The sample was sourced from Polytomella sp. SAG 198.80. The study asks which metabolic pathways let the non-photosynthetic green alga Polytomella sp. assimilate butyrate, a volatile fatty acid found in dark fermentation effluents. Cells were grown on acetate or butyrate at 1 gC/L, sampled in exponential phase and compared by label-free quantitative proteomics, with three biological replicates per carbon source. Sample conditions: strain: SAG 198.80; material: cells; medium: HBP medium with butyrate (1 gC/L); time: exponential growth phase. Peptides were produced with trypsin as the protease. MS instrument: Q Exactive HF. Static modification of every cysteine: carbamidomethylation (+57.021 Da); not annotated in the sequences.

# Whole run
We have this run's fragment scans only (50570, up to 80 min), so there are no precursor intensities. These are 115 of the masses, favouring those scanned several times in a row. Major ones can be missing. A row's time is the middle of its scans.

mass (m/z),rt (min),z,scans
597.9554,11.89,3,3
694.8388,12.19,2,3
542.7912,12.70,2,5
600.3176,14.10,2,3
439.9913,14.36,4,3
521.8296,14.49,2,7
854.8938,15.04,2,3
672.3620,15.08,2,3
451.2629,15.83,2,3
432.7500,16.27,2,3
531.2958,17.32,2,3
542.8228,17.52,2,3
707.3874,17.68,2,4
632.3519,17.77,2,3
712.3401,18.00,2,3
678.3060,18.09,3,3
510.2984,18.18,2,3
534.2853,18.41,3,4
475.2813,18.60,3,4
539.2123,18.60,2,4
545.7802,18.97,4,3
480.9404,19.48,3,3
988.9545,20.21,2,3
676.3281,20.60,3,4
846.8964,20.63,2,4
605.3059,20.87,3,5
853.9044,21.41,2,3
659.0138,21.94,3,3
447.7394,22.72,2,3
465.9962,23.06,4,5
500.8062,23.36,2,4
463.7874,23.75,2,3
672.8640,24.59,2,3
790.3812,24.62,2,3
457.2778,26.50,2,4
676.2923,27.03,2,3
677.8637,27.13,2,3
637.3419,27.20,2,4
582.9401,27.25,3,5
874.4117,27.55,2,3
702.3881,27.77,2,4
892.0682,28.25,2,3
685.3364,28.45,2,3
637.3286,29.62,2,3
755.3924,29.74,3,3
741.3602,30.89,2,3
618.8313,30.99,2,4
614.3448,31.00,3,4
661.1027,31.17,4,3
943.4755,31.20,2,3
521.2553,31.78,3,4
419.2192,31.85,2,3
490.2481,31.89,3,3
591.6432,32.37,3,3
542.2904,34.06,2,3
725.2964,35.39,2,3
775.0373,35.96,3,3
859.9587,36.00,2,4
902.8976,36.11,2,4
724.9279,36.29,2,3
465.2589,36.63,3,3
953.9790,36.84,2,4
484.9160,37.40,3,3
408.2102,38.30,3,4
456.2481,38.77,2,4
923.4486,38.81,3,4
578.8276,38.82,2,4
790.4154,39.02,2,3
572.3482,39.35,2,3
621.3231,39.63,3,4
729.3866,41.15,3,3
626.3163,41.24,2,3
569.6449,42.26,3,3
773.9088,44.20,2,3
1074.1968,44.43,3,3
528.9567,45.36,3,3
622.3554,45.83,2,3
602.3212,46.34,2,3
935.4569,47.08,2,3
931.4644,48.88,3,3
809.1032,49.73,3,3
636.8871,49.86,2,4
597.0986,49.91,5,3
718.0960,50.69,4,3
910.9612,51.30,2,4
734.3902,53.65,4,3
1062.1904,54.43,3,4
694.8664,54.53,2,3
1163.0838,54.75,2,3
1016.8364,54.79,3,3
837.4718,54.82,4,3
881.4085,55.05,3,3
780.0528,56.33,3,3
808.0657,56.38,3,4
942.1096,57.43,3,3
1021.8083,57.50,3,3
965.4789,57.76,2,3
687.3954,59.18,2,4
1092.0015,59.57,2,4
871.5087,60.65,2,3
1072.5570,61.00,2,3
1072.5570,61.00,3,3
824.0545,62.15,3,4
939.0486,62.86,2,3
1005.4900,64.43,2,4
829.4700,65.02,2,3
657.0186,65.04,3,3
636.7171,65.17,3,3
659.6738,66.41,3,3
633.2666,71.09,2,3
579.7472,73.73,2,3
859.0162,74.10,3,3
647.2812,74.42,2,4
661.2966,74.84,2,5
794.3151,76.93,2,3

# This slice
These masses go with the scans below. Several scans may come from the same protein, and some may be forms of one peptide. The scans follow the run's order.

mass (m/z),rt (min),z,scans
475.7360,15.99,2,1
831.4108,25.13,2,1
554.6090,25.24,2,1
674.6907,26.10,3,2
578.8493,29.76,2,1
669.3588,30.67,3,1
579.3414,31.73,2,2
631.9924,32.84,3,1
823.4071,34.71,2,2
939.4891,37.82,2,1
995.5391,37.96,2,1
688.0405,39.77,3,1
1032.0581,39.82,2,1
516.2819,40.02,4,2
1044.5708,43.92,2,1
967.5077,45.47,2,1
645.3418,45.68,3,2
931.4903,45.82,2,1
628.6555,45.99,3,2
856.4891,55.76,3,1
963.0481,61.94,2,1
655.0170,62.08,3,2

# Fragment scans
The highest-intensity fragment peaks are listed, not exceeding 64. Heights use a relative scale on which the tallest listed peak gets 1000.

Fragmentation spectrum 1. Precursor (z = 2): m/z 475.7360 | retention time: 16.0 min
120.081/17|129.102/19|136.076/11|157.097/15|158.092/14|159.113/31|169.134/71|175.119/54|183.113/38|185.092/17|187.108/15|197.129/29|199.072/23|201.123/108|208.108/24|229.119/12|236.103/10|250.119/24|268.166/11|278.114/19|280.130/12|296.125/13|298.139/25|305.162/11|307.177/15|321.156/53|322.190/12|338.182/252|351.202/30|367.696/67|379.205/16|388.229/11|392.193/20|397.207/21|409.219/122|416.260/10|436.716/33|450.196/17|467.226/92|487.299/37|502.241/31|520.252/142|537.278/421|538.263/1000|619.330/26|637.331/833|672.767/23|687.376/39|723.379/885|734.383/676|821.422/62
Peak identities: 175.119 y1, 338.182 y2, 467.226 y3, 538.263 y4, 637.331 y5, 734.383 y6, 367.696 y6²⁺, 821.422 y7, 158.092 y1-NH3, 321.156 y2-NH3, 450.196 y3-NH3, 520.252 y4-H2O, 199.072 b2-H2O, 296.125 b3-H2O, 157.097 int SP-CO, 169.134 int PV-CO, 185.092 int SP, 197.129 int PV, 268.166 int PVA, 397.207 int PVAE, 136.076 Imm-Y
Proposed peptide: (ac)-SSPVAEYR
Est. probability: 90%
Protein: 3-hydroxyacyl-CoA dehydrogenase (PPAR00522_LOCUS4198, A0A7S0UTE4, Polytomella parva)

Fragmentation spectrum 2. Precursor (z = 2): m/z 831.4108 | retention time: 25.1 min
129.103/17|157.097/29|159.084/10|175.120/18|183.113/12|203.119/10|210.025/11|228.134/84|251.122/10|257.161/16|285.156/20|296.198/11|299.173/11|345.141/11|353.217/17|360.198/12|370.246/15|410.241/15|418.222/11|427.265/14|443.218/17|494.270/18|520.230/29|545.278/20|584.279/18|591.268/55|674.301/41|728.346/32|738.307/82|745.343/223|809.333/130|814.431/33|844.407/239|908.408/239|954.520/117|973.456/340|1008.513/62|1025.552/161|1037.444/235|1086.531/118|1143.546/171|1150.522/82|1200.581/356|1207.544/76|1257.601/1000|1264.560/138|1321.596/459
Peak identities: 175.120 y1, 360.198 y3, 520.230 y4, 591.268 y5, 738.307 y6, 809.333 y7, 908.408 y8, 1037.444 y9, 1150.522 y10, 1207.544 y11, 1264.560 y12, 1321.596 y13, 157.097 b2, 228.134 b3, 674.301 y6-CH4SO, 745.343 y7-CH4SO, 844.407 y8-CH4SO, 973.456 y9-CH4SO, 1086.531 y10-CH4SO, 1200.581 y12-CH4SO, 1257.601 y13-CH4SO, 494.270 b7-H2O, 129.103 a2, 285.156 int LGGG, 299.173 int ALGG
Proposed peptide: GVALGGGLEVAM(ox)ACNAR
Est. probability: 99%
Protein: 3-hydroxyacyl-CoA dehydrogenase (PPAR00522_LOCUS4198, A0A7S0UTE4, Polytomella parva)

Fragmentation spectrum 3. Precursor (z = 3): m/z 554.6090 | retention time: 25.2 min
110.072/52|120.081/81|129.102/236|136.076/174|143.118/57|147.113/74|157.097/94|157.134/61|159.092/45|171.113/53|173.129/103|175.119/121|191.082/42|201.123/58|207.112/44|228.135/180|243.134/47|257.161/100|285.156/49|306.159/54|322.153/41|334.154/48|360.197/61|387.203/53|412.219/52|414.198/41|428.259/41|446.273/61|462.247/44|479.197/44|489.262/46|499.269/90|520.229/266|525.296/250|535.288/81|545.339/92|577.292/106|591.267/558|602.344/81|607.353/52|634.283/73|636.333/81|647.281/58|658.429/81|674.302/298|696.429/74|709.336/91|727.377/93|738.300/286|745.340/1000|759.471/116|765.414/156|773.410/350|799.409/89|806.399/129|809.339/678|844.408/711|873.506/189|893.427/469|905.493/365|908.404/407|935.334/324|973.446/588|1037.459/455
Same neutral mass as scan 2, at another charge and at about the same time. The peaks in common include that scan's y1, y3, y4, y5, y6, y7, y8 and y9.
Peak identities: 175.119 y1, 360.197 y3, 520.229 y4, 591.267 y5, 738.300 y6, 809.339 y7, 908.404 y8, 1037.459 y9, 157.097 b2, 228.135 b3, 674.302 y6-CH4SO, 745.340 y7-CH4SO, 844.408 y8-CH4SO, 973.446 y9-CH4SO, 709.336 y14-NH3²⁺, 607.353 b8-H2O, 129.102 a2, 285.156 int LGGG
Proposed peptide: GVALGGGLEVAM(ox)ACNAR
Est. probability: 99%
Protein: 3-hydroxyacyl-CoA dehydrogenase (PPAR00522_LOCUS4198, A0A7S0UTE4, Polytomella parva)

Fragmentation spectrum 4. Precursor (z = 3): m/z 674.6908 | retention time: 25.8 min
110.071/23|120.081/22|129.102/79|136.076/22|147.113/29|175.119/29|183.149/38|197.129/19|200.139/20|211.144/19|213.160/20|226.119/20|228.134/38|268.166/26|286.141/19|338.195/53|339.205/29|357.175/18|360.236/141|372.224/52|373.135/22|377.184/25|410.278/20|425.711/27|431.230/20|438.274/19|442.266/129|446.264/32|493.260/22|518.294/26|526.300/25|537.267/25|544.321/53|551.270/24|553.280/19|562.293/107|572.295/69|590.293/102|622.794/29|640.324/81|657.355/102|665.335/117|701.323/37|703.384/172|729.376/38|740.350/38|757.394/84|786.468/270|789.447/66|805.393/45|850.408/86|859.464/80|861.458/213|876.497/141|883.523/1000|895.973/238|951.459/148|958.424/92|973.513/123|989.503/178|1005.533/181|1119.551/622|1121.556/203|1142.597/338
Peak identities: 147.113 y1, 446.264 y4, 786.468 y8, 883.523 y9, 442.266 y9²⁺, 590.293 b5, 703.384 b6, 850.408 b7, 425.711 b7²⁺, 951.459 b8, 129.102 y1-H2O, 526.300 b5-CH4SO, 572.295 b5-H2O, 228.134 int GAV, 268.166 int PIG, 286.141 int STP, 339.205 int PIGA, 357.175 int GAVE
Proposed peptide: KSVQM(ox)IM(ox)TSTPIGAVEGLK
Est. probability: 90%
Protein: 3-hydroxyacyl-CoA dehydrogenase (PPAR00522_LOCUS4198, A0A7S0UTE4, Polytomella parva)

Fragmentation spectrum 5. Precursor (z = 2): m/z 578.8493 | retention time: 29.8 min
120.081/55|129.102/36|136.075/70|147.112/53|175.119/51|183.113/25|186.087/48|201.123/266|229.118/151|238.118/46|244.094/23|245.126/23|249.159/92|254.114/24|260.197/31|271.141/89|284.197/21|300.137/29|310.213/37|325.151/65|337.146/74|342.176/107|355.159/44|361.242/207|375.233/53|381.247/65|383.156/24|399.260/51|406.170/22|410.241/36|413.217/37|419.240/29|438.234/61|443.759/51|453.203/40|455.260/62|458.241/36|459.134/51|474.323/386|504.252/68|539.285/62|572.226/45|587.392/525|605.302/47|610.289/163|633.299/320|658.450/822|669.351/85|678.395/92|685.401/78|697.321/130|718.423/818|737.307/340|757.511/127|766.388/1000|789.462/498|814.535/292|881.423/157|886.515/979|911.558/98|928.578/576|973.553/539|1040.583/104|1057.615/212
Peak identities: 147.112 y1, 260.197 y2, 361.242 y3, 474.323 y4, 658.450 y6, 757.511 y7, 814.535 y8, 928.578 y9, 1057.615 y10, 229.118 b2, 129.102 y1-H2O, 399.260 y8-NH3²⁺, 911.558 y9-NH3, 1040.583 y10-NH3, 325.151 b3-H2O, 383.156 b4-NH3, 201.123 a2, 271.141 int NGV, 284.197 int VAI, 342.176 int NGVA
Proposed peptide: VENGVAIITLK
Est. probability: 99%
Protein: 3-hydroxyacyl-CoA dehydrogenase (PPAR00522_LOCUS4198, A0A7S0UTE4, Polytomella parva)
Probable second peptide in the scan: ANSPAMLVLSR [z=2] - 175.119 y1, 186.087 b2, 375.233 y3, 718.423 y6, 789.462 y7, 886.515 y8

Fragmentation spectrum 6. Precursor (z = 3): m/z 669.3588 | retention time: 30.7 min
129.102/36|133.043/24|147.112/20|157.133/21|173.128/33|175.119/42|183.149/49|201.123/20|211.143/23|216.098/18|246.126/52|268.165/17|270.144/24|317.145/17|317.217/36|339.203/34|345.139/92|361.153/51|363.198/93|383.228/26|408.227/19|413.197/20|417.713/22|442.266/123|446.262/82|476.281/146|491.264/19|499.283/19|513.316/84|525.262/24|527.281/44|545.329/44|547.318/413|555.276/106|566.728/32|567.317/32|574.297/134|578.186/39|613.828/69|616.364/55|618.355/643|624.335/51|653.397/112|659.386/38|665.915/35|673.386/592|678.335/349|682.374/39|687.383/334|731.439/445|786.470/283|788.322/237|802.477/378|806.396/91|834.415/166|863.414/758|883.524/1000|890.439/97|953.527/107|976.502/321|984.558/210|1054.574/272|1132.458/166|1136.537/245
Compared with scan 4, this peptide measures about 16.00 Da lighter. The peaks in common include that scan's y1, y4, y8, y9 and y9²⁺. Shifted by that mass, divided by the ion's charge: scan 4's b5 to 574.297, b6 to 687.383, b7 to 834.415, b7²⁺ to 417.713.
Peak identities: 147.112 y1, 317.217 y3, 446.262 y4, 545.329 y5, 616.364 y6, 673.386 y7, 786.470 y8, 883.524 y9, 442.266 y9²⁺, 984.558 y10, 574.297 b5, 687.383 b6, 834.415 b7, 417.713 b7²⁺, 129.102 y1-H2O, 1054.574 y11-NH3, 659.386 a6, 268.165 int PIG, 339.203 int PIGA
Proposed peptide: KSVQMIM(ox)TSTPIGAVEGLK
Est. probability: 99%
Protein: 3-hydroxyacyl-CoA dehydrogenase (PPAR00522_LOCUS4198, A0A7S0UTE4, Polytomella parva)
Probable second peptide in the scan: TGGEPLGSM(ox)GNDAALAALSTR [z=3] - 175.119 y1, 216.098 b3, 345.139 b4, 363.198 y3, 476.281 y4, 547.318 y5, 555.276 b6, 618.355 y6, 731.439 y7, 802.477 y8, 1132.458 b12

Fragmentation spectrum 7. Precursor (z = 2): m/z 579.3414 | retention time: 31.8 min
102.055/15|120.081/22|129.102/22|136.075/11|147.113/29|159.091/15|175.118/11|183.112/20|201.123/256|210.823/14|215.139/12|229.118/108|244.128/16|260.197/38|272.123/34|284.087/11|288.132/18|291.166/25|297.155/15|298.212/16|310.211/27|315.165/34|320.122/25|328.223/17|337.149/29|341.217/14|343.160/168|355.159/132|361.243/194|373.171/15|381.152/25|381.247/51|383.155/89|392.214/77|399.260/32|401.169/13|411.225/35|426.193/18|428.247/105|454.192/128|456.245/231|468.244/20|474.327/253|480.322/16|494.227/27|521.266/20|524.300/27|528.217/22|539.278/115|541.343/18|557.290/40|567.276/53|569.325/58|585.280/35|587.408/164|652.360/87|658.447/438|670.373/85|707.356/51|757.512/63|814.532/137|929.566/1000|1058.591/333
Against scan 5, the neutral mass is about 0.98 Da heavier. Recurring here: that scan's b2, y1, y2, y3, y4, y6, y7 and y8. Moved by the same mass: that scan's y9 to 929.566, y10 to 1058.591.
Peak identities: 147.113 y1, 260.197 y2, 361.243 y3, 474.327 y4, 587.408 y5, 658.447 y6, 757.512 y7, 814.532 y8, 929.566 y9, 1058.591 y10, 229.118 b2, 401.169 b4, 129.102 y1-H2O, 399.260 y8-NH3²⁺, 383.155 b4-H2O, 201.123 a2, 373.171 a4, 215.139 int IT, 272.123 int N(deam)GV, 298.212 int AII, 310.211 int IIT-H2O, 328.223 int IIT, 341.217 int GVAI, 343.160 int N(deam)GVA, 102.055 Imm-E
Proposed peptide: VEN(deam)GVAIITLK
Est. probability: 99%
Protein: 3-hydroxyacyl-CoA dehydrogenase (PPAR00522_LOCUS4198, A0A7S0UTE4, Polytomella parva)

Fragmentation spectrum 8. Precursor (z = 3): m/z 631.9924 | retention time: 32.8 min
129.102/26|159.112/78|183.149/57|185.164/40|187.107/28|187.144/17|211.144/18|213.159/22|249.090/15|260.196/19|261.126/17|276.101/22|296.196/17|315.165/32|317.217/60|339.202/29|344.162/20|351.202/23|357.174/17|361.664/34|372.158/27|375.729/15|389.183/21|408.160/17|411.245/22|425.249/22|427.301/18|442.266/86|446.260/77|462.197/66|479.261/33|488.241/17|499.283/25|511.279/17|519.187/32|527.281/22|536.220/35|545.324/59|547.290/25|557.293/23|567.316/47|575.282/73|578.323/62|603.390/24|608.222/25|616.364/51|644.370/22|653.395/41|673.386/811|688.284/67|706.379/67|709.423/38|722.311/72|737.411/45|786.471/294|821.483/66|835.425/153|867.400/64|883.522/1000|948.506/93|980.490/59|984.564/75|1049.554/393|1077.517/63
Relative to scan 6, this peptide measures about 112.10 Da lighter. The peaks in common include scan 6's y4, y5, y6, y7, y8, y9, y9²⁺ and y10. Moved by the same mass: that scan's b5 to 462.197 (b4 here), b6 to 575.282 (b5 here), b7 to 722.311 (b6 here).
Peak identities: 260.196 y2, 317.217 y3, 159.112 y3²⁺, 446.260 y4, 545.324 y5, 616.364 y6, 673.386 y7, 786.471 y8, 883.522 y9, 442.266 y9²⁺, 984.564 y10, 187.107 b2, 315.165 b3, 462.197 b4, 575.282 b5, 722.311 b6, 129.102 y1-H2O, 547.290 a5, 183.149 int PI-CO, 211.144 int PI, 249.090 int M(ox)T, 261.126 int M(ox)I, 276.101 int QM(ox), 339.202 int PIGA, 357.174 int GAVE, 389.183 int QM(ox)I, 408.160 int M(ox)IM(ox), 536.220 int QM(ox)IM(ox), 567.316 int PIGAVE
Proposed peptide: SVQM(ox)IM(ox)TSTPIGAVEGLK
Est. probability: 99%
Protein: 3-hydroxyacyl-CoA dehydrogenase (PPAR00522_LOCUS4198, A0A7S0UTE4, Polytomella parva)

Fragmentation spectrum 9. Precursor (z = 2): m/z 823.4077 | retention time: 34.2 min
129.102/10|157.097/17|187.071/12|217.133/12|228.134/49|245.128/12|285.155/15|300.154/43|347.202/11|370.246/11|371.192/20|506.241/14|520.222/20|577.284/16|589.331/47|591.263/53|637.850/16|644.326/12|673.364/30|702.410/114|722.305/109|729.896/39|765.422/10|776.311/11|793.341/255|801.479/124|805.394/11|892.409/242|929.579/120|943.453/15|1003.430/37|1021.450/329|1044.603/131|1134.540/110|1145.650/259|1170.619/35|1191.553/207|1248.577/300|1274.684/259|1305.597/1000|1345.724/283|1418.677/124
Relative to scan 3, this peptide measures about 16.00 Da lighter. The peaks in common include scan 3's b2, b3, y4 and y5. Shifted by that mass: scan 3's y6 to 722.305, y7 to 793.341, y8 to 892.409, y9 to 1021.450.
Peak identities: 520.222 y4, 591.263 y5, 722.305 y6, 793.341 y7, 892.409 y8, 1021.450 y9, 1134.540 y10, 1191.553 y11, 1248.577 y12, 1305.597 y13, 1418.677 y14, 157.097 b2, 228.134 b3, 776.311 y7-NH3, 1003.430 y9-H2O, 129.102 a2, 285.155 int LGGG, 300.154 int GLE
Proposed peptide: GVALGGGLEVAMACNAR
Est. probability: 99%
Protein: 3-hydroxyacyl-CoA dehydrogenase (PPAR00522_LOCUS4198, A0A7S0UTE4, Polytomella parva)

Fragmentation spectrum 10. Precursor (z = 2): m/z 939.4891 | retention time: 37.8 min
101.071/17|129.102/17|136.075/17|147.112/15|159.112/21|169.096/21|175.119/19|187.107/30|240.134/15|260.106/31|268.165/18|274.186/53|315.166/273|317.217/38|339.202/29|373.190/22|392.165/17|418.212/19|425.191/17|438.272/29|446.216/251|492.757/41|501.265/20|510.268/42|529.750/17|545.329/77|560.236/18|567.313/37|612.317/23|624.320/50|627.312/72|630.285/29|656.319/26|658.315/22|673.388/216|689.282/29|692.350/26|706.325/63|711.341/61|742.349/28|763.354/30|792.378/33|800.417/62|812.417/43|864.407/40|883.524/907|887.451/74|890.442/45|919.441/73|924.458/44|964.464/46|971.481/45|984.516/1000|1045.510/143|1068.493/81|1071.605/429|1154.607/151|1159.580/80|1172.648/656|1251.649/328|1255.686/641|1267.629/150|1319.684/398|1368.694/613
Compared with scan 8, the neutral mass is about 15.99 Da lighter. Recurring here: scan 8's b2, b3, y3, y5, y7 and y9. Shifted by that mass: scan 8's b6 to 706.325.
Peak identities: 147.112 y1, 317.217 y3, 545.329 y5, 673.388 y7, 883.524 y9, 1071.605 y11, 1172.648 y12, 1319.684 y13, 187.107 b2, 315.166 b3, 706.325 b6, 129.102 y1-H2O, 1255.686 y13-CH4SO, 887.451 y17-NH3²⁺, 169.096 b2-H2O, 159.112 a2, 260.106 int QM, 268.165 int PIG, 339.202 int PIGA, 373.190 int QMI, 392.165 int MIM(ox), 438.272 int PIGAV, 567.313 int PIGAVE, 101.071 Imm-Q
Proposed peptide: SVQMIM(ox)TSTPIGAVEGLK
Est. probability: 98%
Protein: 3-hydroxyacyl-CoA dehydrogenase (PPAR00522_LOCUS4198, A0A7S0UTE4, Polytomella parva)

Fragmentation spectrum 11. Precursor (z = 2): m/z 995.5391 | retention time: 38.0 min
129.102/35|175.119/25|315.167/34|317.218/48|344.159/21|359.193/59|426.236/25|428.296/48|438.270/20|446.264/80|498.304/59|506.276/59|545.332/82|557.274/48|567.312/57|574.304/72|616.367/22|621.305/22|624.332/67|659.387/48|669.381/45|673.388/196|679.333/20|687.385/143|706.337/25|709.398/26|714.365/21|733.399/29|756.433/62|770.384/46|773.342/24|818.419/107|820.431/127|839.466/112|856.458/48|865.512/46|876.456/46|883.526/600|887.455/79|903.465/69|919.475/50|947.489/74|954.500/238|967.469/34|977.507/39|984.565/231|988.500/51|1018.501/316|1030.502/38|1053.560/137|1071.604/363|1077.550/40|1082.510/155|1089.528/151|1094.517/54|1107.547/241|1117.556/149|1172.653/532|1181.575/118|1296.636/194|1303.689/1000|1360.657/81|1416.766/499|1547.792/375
Compared with scan 6, the neutral mass is about 15.99 Da lighter. The peaks in common include that scan's b6, y3, y4, y5, y6, y7, y9 and y10. Moved by the same mass: scan 6's b7 to 818.419.
Peak identities: 317.218 y3, 446.264 y4, 545.332 y5, 616.367 y6, 673.388 y7, 883.526 y9, 984.565 y10, 1071.604 y11, 1172.653 y12, 1303.689 y13, 1416.766 y14, 1547.792 y15, 574.304 b5, 687.385 b6, 818.419 b7, 919.475 b8, 1107.547 b10, 129.102 y1-H2O, 865.512 y9-H2O, 426.236 b4-NH3, 557.274 b5-NH3, 669.381 b6-H2O, 988.500 b9-H2O, 1089.528 b10-H2O, 714.365 b14-H2O²⁺, 659.387 a6, 315.167 int SVQ, 438.270 int PIGAV, 567.312 int PIGAVE
Proposed peptide: KSVQMIMTSTPIGAVEGLK
Est. probability: 99%
Protein: 3-hydroxyacyl-CoA dehydrogenase (PPAR00522_LOCUS4198, A0A7S0UTE4, Polytomella parva)

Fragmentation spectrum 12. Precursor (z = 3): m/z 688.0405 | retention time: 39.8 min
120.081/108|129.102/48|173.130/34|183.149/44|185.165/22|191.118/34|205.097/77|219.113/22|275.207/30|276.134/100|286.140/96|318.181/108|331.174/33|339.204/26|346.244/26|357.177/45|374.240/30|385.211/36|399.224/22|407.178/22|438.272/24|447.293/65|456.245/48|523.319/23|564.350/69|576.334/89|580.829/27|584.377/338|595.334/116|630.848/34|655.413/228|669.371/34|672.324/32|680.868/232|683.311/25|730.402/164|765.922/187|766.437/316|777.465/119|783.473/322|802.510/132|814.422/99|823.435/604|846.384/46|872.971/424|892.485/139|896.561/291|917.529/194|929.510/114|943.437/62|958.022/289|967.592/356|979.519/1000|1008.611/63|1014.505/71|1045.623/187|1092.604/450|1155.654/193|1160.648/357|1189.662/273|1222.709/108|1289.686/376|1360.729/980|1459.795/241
Peak identities: 275.207 y2, 346.244 y3, 447.293 y4, 576.334 y5, 802.510 y7, 917.529 y8, 1045.623 y9, 523.319 y9²⁺, 1160.648 y10, 580.829 y10²⁺, 1289.686 y11, 1360.729 y12, 680.868 y12²⁺, 1459.795 y13, 730.402 y13²⁺, 765.922 y14²⁺, 823.435 y15²⁺, 872.971 y16²⁺, 929.510 y17²⁺, 958.022 y18²⁺, 205.097 b2, 318.181 b3, 129.102 y1-H2O, 814.422 y15-H2O²⁺, 286.140 int VDA, 357.177 int DAVA, 385.211 int GLVD, 399.224 int LVDA, 120.081 Imm-F
Proposed peptide: FGLVDAVAEDKDLLETAKK
Est. probability: 99%
Protein: 3-hydroxyacyl-CoA dehydrogenase (PPAR00522_LOCUS4198, A0A7S0UTE4, Polytomella parva)
Probable second peptide in the scan: AFGMAIQAPLAGVK [z=2] - 219.113 b2, 276.134 b3, 374.240 y4, 584.377 y6, 655.413 y7, 783.473 y8, 896.561 y9, 967.592 y10, 1155.654 y12

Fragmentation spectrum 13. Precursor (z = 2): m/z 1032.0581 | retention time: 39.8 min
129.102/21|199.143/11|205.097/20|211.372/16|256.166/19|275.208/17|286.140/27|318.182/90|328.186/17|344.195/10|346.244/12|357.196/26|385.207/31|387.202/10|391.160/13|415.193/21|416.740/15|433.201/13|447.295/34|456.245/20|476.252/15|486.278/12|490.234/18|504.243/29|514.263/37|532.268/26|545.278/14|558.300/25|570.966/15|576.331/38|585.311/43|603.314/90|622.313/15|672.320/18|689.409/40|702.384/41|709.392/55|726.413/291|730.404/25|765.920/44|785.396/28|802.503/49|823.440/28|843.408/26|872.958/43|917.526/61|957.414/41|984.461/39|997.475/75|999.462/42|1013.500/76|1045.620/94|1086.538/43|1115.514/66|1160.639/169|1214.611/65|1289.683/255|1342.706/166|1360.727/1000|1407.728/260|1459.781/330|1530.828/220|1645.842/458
Peak identities: 275.208 y2, 346.244 y3, 447.295 y4, 576.331 y5, 689.409 y6, 802.503 y7, 917.526 y8, 1045.620 y9, 1160.639 y10, 1289.683 y11, 1360.727 y12, 1459.781 y13, 730.404 y13²⁺, 1530.828 y14, 765.920 y14²⁺, 1645.842 y15, 823.440 y15²⁺, 872.958 y16²⁺, 205.097 b2, 318.182 b3, 532.268 b5, 603.314 b6, 702.384 b7, 129.102 y1-H2O, 1342.706 y12-H2O, 514.263 b5-H2O, 585.311 b6-H2O, 999.462 b10-H2O, 286.140 int VDA, 328.186 int LVD, 385.207 int GLVD
Proposed peptide: FGLVDAVAEDKDLLETAKK isolated at M+1
Est. probability: 99%
Protein: 3-hydroxyacyl-CoA dehydrogenase (PPAR00522_LOCUS4198, A0A7S0UTE4, Polytomella parva)

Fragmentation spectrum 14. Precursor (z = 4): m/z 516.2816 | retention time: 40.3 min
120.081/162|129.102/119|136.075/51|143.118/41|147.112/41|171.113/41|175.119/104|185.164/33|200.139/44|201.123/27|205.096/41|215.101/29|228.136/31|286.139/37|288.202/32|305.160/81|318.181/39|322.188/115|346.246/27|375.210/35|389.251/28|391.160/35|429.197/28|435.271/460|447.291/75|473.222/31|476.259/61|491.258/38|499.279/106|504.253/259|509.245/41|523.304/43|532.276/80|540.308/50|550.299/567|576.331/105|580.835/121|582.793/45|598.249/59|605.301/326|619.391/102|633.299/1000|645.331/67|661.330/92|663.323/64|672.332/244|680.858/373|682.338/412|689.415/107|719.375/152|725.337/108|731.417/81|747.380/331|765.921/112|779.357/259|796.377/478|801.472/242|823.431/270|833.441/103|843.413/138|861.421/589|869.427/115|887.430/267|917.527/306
Same neutral mass as scan 12, in a different charge state. Recurring here: that scan's y3, y4, y5, y8, y10²⁺, y12²⁺, y14²⁺ and y15²⁺.
Peak identities: 147.112 y1, 346.246 y3, 447.291 y4, 576.331 y5, 689.415 y6, 917.527 y8, 580.835 y10²⁺, 680.858 y12²⁺, 765.921 y14²⁺, 823.431 y15²⁺, 205.096 b2, 318.181 b3, 532.276 b5, 129.102 y1-H2O, 120.081 Imm-F
Proposed peptide: FGLVDAVAEDKDLLETAKK
Est. probability: 99%
Protein: 3-hydroxyacyl-CoA dehydrogenase (PPAR00522_LOCUS4198, A0A7S0UTE4, Polytomella parva)

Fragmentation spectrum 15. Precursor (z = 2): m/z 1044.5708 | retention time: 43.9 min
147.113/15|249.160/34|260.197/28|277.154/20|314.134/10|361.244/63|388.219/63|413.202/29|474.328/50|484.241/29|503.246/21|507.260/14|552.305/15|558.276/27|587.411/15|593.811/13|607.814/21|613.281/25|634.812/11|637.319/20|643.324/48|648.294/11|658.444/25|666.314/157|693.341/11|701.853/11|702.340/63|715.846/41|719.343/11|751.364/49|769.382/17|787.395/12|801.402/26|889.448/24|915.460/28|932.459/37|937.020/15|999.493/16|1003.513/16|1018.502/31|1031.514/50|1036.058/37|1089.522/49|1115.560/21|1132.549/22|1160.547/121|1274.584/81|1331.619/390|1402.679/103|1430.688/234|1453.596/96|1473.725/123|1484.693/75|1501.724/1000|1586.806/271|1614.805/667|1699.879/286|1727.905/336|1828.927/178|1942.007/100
Compared with scan 5, this peptide measures about 931.44 Da heavier. The peaks in common include scan 5's y1, y2, y3, y4 and y6. Shifted by that mass: scan 5's b2 to 1160.547 (b10 here).
Peak identities: 147.113 y1, 260.197 y2, 361.244 y3, 474.328 y4, 587.411 y5, 658.444 y6, 314.134 b3, 413.202 b4, 484.241 b5, 613.281 b6, 1031.514 b9, 1160.547 b10, 1331.619 b12, 666.314 b12²⁺, 1430.688 b13, 715.846 b13²⁺, 1501.724 b14, 751.364 b14²⁺, 1614.805 b15, 1727.905 b16, 1828.927 b17, 1942.007 b18, 507.260 b9-H2O²⁺, 1484.693 b14-NH3, 1003.513 a9, 1473.725 a14, 1586.806 a15, 1036.058 precursor-NH3²⁺
Proposed peptide: (ac)-SSPVAEYRVENGVAIITLK
Est. probability: 99%
Protein: 3-hydroxyacyl-CoA dehydrogenase (PPAR00522_LOCUS4198, A0A7S0UTE4, Polytomella parva)

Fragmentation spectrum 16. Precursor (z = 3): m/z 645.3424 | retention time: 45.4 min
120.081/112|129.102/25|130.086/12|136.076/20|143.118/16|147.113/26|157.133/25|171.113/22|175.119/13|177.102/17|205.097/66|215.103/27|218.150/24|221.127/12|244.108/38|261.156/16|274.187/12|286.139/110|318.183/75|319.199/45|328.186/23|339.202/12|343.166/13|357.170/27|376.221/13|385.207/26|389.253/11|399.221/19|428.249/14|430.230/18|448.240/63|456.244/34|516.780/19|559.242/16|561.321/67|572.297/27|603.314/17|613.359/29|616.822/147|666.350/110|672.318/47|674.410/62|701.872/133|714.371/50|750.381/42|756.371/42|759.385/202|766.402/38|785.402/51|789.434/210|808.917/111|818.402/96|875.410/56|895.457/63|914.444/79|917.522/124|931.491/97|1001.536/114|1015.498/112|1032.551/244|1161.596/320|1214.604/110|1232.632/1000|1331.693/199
Against scan 14, the neutral mass is about 128.09 Da lighter. Shared peaks include that scan's b2, b3 and y1. Moved by the same mass: that scan's y3 to 218.150 (y2 here), y4 to 319.199 (y3 here), y5 to 448.240 (y4 here), y6 to 561.321 (y5 here), y8 to 789.434 (y7 here).
Peak identities: 147.113 y1, 218.150 y2, 319.199 y3, 448.240 y4, 561.321 y5, 674.410 y6, 789.434 y7, 917.522 y8, 1032.551 y9, 516.780 y9²⁺, 1161.596 y10, 1232.632 y11, 616.822 y11²⁺, 1331.693 y12, 666.350 y12²⁺, 701.872 y13²⁺, 759.385 y14²⁺, 808.917 y15²⁺, 205.097 b2, 318.183 b3, 603.314 b6, 129.102 y1-H2O, 130.086 y1-NH3, 430.230 y4-H2O, 572.297 y10-H2O²⁺, 1214.604 y11-H2O, 750.381 y14-H2O²⁺, 177.102 a2, 143.118 int GL-CO, 171.113 int GL, 215.103 int VD, 286.139 int VDA, 328.186 int LVD, 385.207 int GLVD, 399.221 int LVDA, 120.081 Imm-F
Proposed peptide: FGLVDAVAEDKDLLETAK
Est. probability: 99%
Protein: 3-hydroxyacyl-CoA dehydrogenase (PPAR00522_LOCUS4198, A0A7S0UTE4, Polytomella parva)

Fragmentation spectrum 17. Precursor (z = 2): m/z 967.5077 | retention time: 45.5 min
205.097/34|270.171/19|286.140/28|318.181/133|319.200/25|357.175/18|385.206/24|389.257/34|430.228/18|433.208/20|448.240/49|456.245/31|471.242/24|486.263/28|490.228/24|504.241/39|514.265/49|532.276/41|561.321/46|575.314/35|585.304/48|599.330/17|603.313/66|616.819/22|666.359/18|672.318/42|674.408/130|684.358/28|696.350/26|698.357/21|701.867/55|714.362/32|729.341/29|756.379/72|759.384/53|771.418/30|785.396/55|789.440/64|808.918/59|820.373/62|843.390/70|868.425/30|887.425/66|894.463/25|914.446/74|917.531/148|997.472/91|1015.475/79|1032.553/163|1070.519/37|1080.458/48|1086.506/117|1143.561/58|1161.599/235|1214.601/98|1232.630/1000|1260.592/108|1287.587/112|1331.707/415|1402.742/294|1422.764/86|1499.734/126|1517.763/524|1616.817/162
Same neutral mass as scan 16, at another charge and at about the same time. Shared peaks include that scan's y10, y11, y11²⁺, y12, y12²⁺, y13²⁺, y14²⁺ and y15²⁺.
Peak identities: 319.200 y3, 448.240 y4, 561.321 y5, 674.408 y6, 789.440 y7, 917.531 y8, 1032.553 y9, 1161.599 y10, 1232.630 y11, 616.819 y11²⁺, 1331.707 y12, 666.359 y12²⁺, 1402.742 y13, 701.867 y13²⁺, 1517.763 y14, 759.384 y14²⁺, 1616.817 y15, 808.918 y15²⁺, 205.097 b2, 318.181 b3, 532.276 b5, 603.313 b6, 1260.592 b12, 894.463 b17²⁺, 430.228 y4-H2O, 771.418 y7-H2O, 1499.734 y14-H2O, 514.265 b5-H2O, 585.304 b6-H2O, 684.358 b7-H2O, 575.314 a6, 286.140 int VDA, 357.175 int DAVA, 385.206 int GLVD, 471.242 int DLLE
Proposed peptide: FGLVDAVAEDKDLLETAK
Est. probability: 99%
Protein: 3-hydroxyacyl-CoA dehydrogenase (PPAR00522_LOCUS4198, A0A7S0UTE4, Polytomella parva)

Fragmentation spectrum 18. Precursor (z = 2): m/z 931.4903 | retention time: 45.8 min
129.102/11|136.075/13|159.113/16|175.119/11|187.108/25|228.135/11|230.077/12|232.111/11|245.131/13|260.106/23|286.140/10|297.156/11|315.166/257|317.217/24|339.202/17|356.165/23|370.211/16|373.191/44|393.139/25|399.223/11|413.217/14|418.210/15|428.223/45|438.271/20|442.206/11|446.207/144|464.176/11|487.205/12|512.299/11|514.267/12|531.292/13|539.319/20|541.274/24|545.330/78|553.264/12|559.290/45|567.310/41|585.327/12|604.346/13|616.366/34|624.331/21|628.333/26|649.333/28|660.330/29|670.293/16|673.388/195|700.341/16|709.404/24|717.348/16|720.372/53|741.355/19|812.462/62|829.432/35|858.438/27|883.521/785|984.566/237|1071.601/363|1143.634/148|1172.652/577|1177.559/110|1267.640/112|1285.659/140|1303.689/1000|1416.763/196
Against scan 10, the neutral mass is about 16.00 Da lighter. Recurring here: scan 10's b2, b3, y3, y5, y7, y9, y11 and y12. Moved by the same mass: scan 10's y13 to 1303.689.
Peak identities: 317.217 y3, 545.330 y5, 616.366 y6, 673.388 y7, 883.521 y9, 984.566 y10, 1071.601 y11, 1172.652 y12, 1303.689 y13, 1416.763 y14, 187.108 b2, 315.166 b3, 446.207 b4, 559.290 b5, 129.102 y1-H2O, 829.432 y16-H2O²⁺, 297.156 b3-H2O, 541.274 b5-H2O, 159.113 a2, 418.210 a4, 531.292 a5, 228.135 int VQ, 232.111 int QM-CO, 245.131 int MI, 260.106 int QM, 286.140 int STP, 339.202 int PIGA, 373.191 int QMI, 399.223 int STPI, 438.271 int PIGAV, 567.310 int PIGAVE
Proposed peptide: SVQMIMTSTPIGAVEGLK
Est. probability: 99%
Protein: 3-hydroxyacyl-CoA dehydrogenase (PPAR00522_LOCUS4198, A0A7S0UTE4, Polytomella parva)

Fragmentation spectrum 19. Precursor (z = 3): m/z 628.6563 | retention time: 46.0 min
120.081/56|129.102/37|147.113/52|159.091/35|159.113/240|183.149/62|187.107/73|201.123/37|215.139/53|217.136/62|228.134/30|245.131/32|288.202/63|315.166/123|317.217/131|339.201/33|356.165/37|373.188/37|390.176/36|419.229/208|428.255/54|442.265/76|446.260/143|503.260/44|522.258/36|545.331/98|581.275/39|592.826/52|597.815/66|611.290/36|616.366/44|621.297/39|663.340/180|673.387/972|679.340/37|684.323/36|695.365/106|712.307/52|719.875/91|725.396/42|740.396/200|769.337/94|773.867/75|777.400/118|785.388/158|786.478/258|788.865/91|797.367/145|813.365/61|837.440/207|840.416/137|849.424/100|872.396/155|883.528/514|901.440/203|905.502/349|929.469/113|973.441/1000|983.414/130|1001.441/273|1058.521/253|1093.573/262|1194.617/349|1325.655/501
Peak identities: nothing assigned
Proposed peptide: no peptide assigned

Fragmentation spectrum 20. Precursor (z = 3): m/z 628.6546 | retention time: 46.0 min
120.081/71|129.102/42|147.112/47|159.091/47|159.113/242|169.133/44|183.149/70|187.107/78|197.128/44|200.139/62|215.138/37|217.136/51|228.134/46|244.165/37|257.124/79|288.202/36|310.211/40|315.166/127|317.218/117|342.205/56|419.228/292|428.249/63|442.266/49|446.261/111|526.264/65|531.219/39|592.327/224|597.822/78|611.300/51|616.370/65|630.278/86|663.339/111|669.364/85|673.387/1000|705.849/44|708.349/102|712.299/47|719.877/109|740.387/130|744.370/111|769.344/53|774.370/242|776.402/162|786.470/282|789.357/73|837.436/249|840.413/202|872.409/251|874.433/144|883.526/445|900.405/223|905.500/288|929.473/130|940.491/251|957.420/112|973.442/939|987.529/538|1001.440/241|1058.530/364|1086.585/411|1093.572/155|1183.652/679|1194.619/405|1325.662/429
Peak identities: nothing assigned
Proposed peptide: unassigned

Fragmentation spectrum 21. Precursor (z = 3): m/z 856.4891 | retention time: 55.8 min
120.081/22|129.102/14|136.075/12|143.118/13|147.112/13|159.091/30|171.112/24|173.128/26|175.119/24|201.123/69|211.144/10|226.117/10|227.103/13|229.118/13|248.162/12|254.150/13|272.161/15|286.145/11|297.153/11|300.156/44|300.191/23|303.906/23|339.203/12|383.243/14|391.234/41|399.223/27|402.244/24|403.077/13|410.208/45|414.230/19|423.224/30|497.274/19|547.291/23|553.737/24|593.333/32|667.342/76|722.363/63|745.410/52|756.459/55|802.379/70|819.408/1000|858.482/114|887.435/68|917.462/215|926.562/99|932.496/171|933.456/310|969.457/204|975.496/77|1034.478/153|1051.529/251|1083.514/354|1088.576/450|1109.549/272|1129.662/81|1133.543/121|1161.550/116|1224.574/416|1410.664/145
Peak identities: 175.119 y1, 722.363 y7, 819.408 y8, 410.208 y8²⁺, 932.496 y9, 1088.576 y11, 171.112 b2, 272.161 b3, 414.230 b5, 756.459 b8, 926.562 b10, 286.145 y2-NH3, 802.379 y8-NH3, 254.150 b3-H2O, 497.274 b6-H2O, 143.118 a2, 120.081 Imm-F
Proposed peptide: VATAATKLGLPELTLGVLPGFGGTQR
Est. probability: 90%
Protein: 3-hydroxyacyl-CoA dehydrogenase (PPAR00522_LOCUS4198, A0A7S0UTE4, Polytomella parva)

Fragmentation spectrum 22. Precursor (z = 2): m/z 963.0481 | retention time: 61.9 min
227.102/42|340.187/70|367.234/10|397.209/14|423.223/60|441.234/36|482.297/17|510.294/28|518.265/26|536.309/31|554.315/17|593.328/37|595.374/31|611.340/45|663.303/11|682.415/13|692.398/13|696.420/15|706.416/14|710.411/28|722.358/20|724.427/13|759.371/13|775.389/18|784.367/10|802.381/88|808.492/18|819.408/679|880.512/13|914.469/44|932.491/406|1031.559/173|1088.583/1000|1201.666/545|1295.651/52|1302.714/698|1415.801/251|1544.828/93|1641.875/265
Compared with scan 21, the neutral mass is about 642.36 Da lighter. Shared peaks include that scan's y7, y8, y9 and y11.
Peak identities: 518.265 y5, 722.358 y7, 819.408 y8, 932.491 y9, 1031.559 y10, 1088.583 y11, 1201.666 y12, 1302.714 y13, 1415.801 y14, 1544.828 y15, 1641.875 y16, 510.294 b5, 724.427 b7, 802.381 y8-NH3, 914.469 y9-H2O, 706.416 b7-H2O, 482.297 a5, 227.102 int PE, 340.187 int LPE, 367.234 int GVLP, 397.209 int GLPE, 441.234 int PELT, 554.315 int PELTL, 611.340 int PELTLG
Proposed peptide: LGLPELTLGVLPGFGGTQR
Est. probability: 99%
Protein: 3-hydroxyacyl-CoA dehydrogenase (PPAR00522_LOCUS4198, A0A7S0UTE4, Polytomella parva)

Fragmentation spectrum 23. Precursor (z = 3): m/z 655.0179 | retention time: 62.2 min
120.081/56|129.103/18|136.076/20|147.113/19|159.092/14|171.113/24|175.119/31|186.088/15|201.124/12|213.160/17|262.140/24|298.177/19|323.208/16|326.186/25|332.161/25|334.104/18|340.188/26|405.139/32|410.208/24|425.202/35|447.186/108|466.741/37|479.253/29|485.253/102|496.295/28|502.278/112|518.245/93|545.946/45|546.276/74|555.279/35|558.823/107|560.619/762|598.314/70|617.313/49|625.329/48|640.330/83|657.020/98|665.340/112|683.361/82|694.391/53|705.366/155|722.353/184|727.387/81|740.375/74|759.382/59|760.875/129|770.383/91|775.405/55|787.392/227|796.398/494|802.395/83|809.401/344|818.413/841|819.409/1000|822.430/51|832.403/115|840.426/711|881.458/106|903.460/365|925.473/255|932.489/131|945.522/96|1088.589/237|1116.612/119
Against scan 22, the neutral mass is about 37.95 Da heavier. The peaks in common include that scan's y7, y8 and y11.
Peak identities: 175.119 y1, 665.340 y6, 722.353 y7, 819.409 y8, 410.208 y8²⁺, 1088.589 y11, 840.426 y16²⁺, 560.619 y16³⁺, 598.314 y17³⁺, 925.473 y18²⁺, 171.113 b2, 932.489 b9, 802.395 y8-NH3, 120.081 Imm-F
Proposed peptide: LGLPELTLGVLPGFGGTQR and a potassium ion in place of a proton (+37.956 Da), position not fixed by the fragments
Est. probability: 90%
Protein: 3-hydroxyacyl-CoA dehydrogenase (PPAR00522_LOCUS4198, A0A7S0UTE4, Polytomella parva)

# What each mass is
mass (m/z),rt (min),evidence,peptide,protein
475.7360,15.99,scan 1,(ac)-SSPVAEYR,3-hydroxyacyl-CoA dehydrogenase (A0A7S0UTE4)
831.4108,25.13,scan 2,GVALGGGLEVAM(ox)ACNAR,3-hydroxyacyl-CoA dehydrogenase (A0A7S0UTE4)
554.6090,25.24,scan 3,GVALGGGLEVAM(ox)ACNAR,3-hydroxyacyl-CoA dehydrogenase (A0A7S0UTE4)
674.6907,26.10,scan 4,KSVQM(ox)IM(ox)TSTPIGAVEGLK,3-hydroxyacyl-CoA dehydrogenase (A0A7S0UTE4)
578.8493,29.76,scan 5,VENGVAIITLK,3-hydroxyacyl-CoA dehydrogenase (A0A7S0UTE4)
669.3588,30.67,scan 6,KSVQMIM(ox)TSTPIGAVEGLK,3-hydroxyacyl-CoA dehydrogenase (A0A7S0UTE4)
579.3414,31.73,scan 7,VEN(deam)GVAIITLK,3-hydroxyacyl-CoA dehydrogenase (A0A7S0UTE4)
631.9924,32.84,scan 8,SVQM(ox)IM(ox)TSTPIGAVEGLK,3-hydroxyacyl-CoA dehydrogenase (A0A7S0UTE4)
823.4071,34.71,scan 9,GVALGGGLEVAMACNAR,3-hydroxyacyl-CoA dehydrogenase (A0A7S0UTE4)
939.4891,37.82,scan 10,SVQMIM(ox)TSTPIGAVEGLK,3-hydroxyacyl-CoA dehydrogenase (A0A7S0UTE4)
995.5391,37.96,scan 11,KSVQMIMTSTPIGAVEGLK,3-hydroxyacyl-CoA dehydrogenase (A0A7S0UTE4)
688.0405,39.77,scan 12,FGLVDAVAEDKDLLETAKK,3-hydroxyacyl-CoA dehydrogenase (A0A7S0UTE4)
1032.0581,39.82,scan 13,FGLVDAVAEDKDLLETAKK isolated at M+1,3-hydroxyacyl-CoA dehydrogenase (A0A7S0UTE4)
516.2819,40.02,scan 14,FGLVDAVAEDKDLLETAKK,3-hydroxyacyl-CoA dehydrogenase (A0A7S0UTE4)
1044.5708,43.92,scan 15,(ac)-SSPVAEYRVENGVAIITLK,3-hydroxyacyl-CoA dehydrogenase (A0A7S0UTE4)
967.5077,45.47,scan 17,FGLVDAVAEDKDLLETAK,3-hydroxyacyl-CoA dehydrogenase (A0A7S0UTE4)
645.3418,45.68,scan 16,FGLVDAVAEDKDLLETAK,3-hydroxyacyl-CoA dehydrogenase (A0A7S0UTE4)
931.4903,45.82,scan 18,SVQMIMTSTPIGAVEGLK,3-hydroxyacyl-CoA dehydrogenase (A0A7S0UTE4)
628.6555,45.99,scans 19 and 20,unknown,-
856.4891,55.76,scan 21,VATAATKLGLPELTLGVLPGFGGTQR,3-hydroxyacyl-CoA dehydrogenase (A0A7S0UTE4)
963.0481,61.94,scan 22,LGLPELTLGVLPGFGGTQR,3-hydroxyacyl-CoA dehydrogenase (A0A7S0UTE4)
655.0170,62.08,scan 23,LGLPELTLGVLPGFGGTQR with a potassium ion in place of a proton (+37.956 Da) (unlocalised),3-hydroxyacyl-CoA dehydrogenase (A0A7S0UTE4)

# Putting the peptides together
- Scans 1, 2, 3, 4, 5, 6, 7, 8, 9, 10, 11, 12, 13, 14, 15, 16, 17, 18, 21, 22 and 23: 10 peptides of 3-hydroxyacyl-CoA dehydrogenase (PPAR00522_LOCUS4198, A0A7S0UTE4, Polytomella parva). These scans cover residues 2-20, 104-146 and 155-192 of its 747 residues.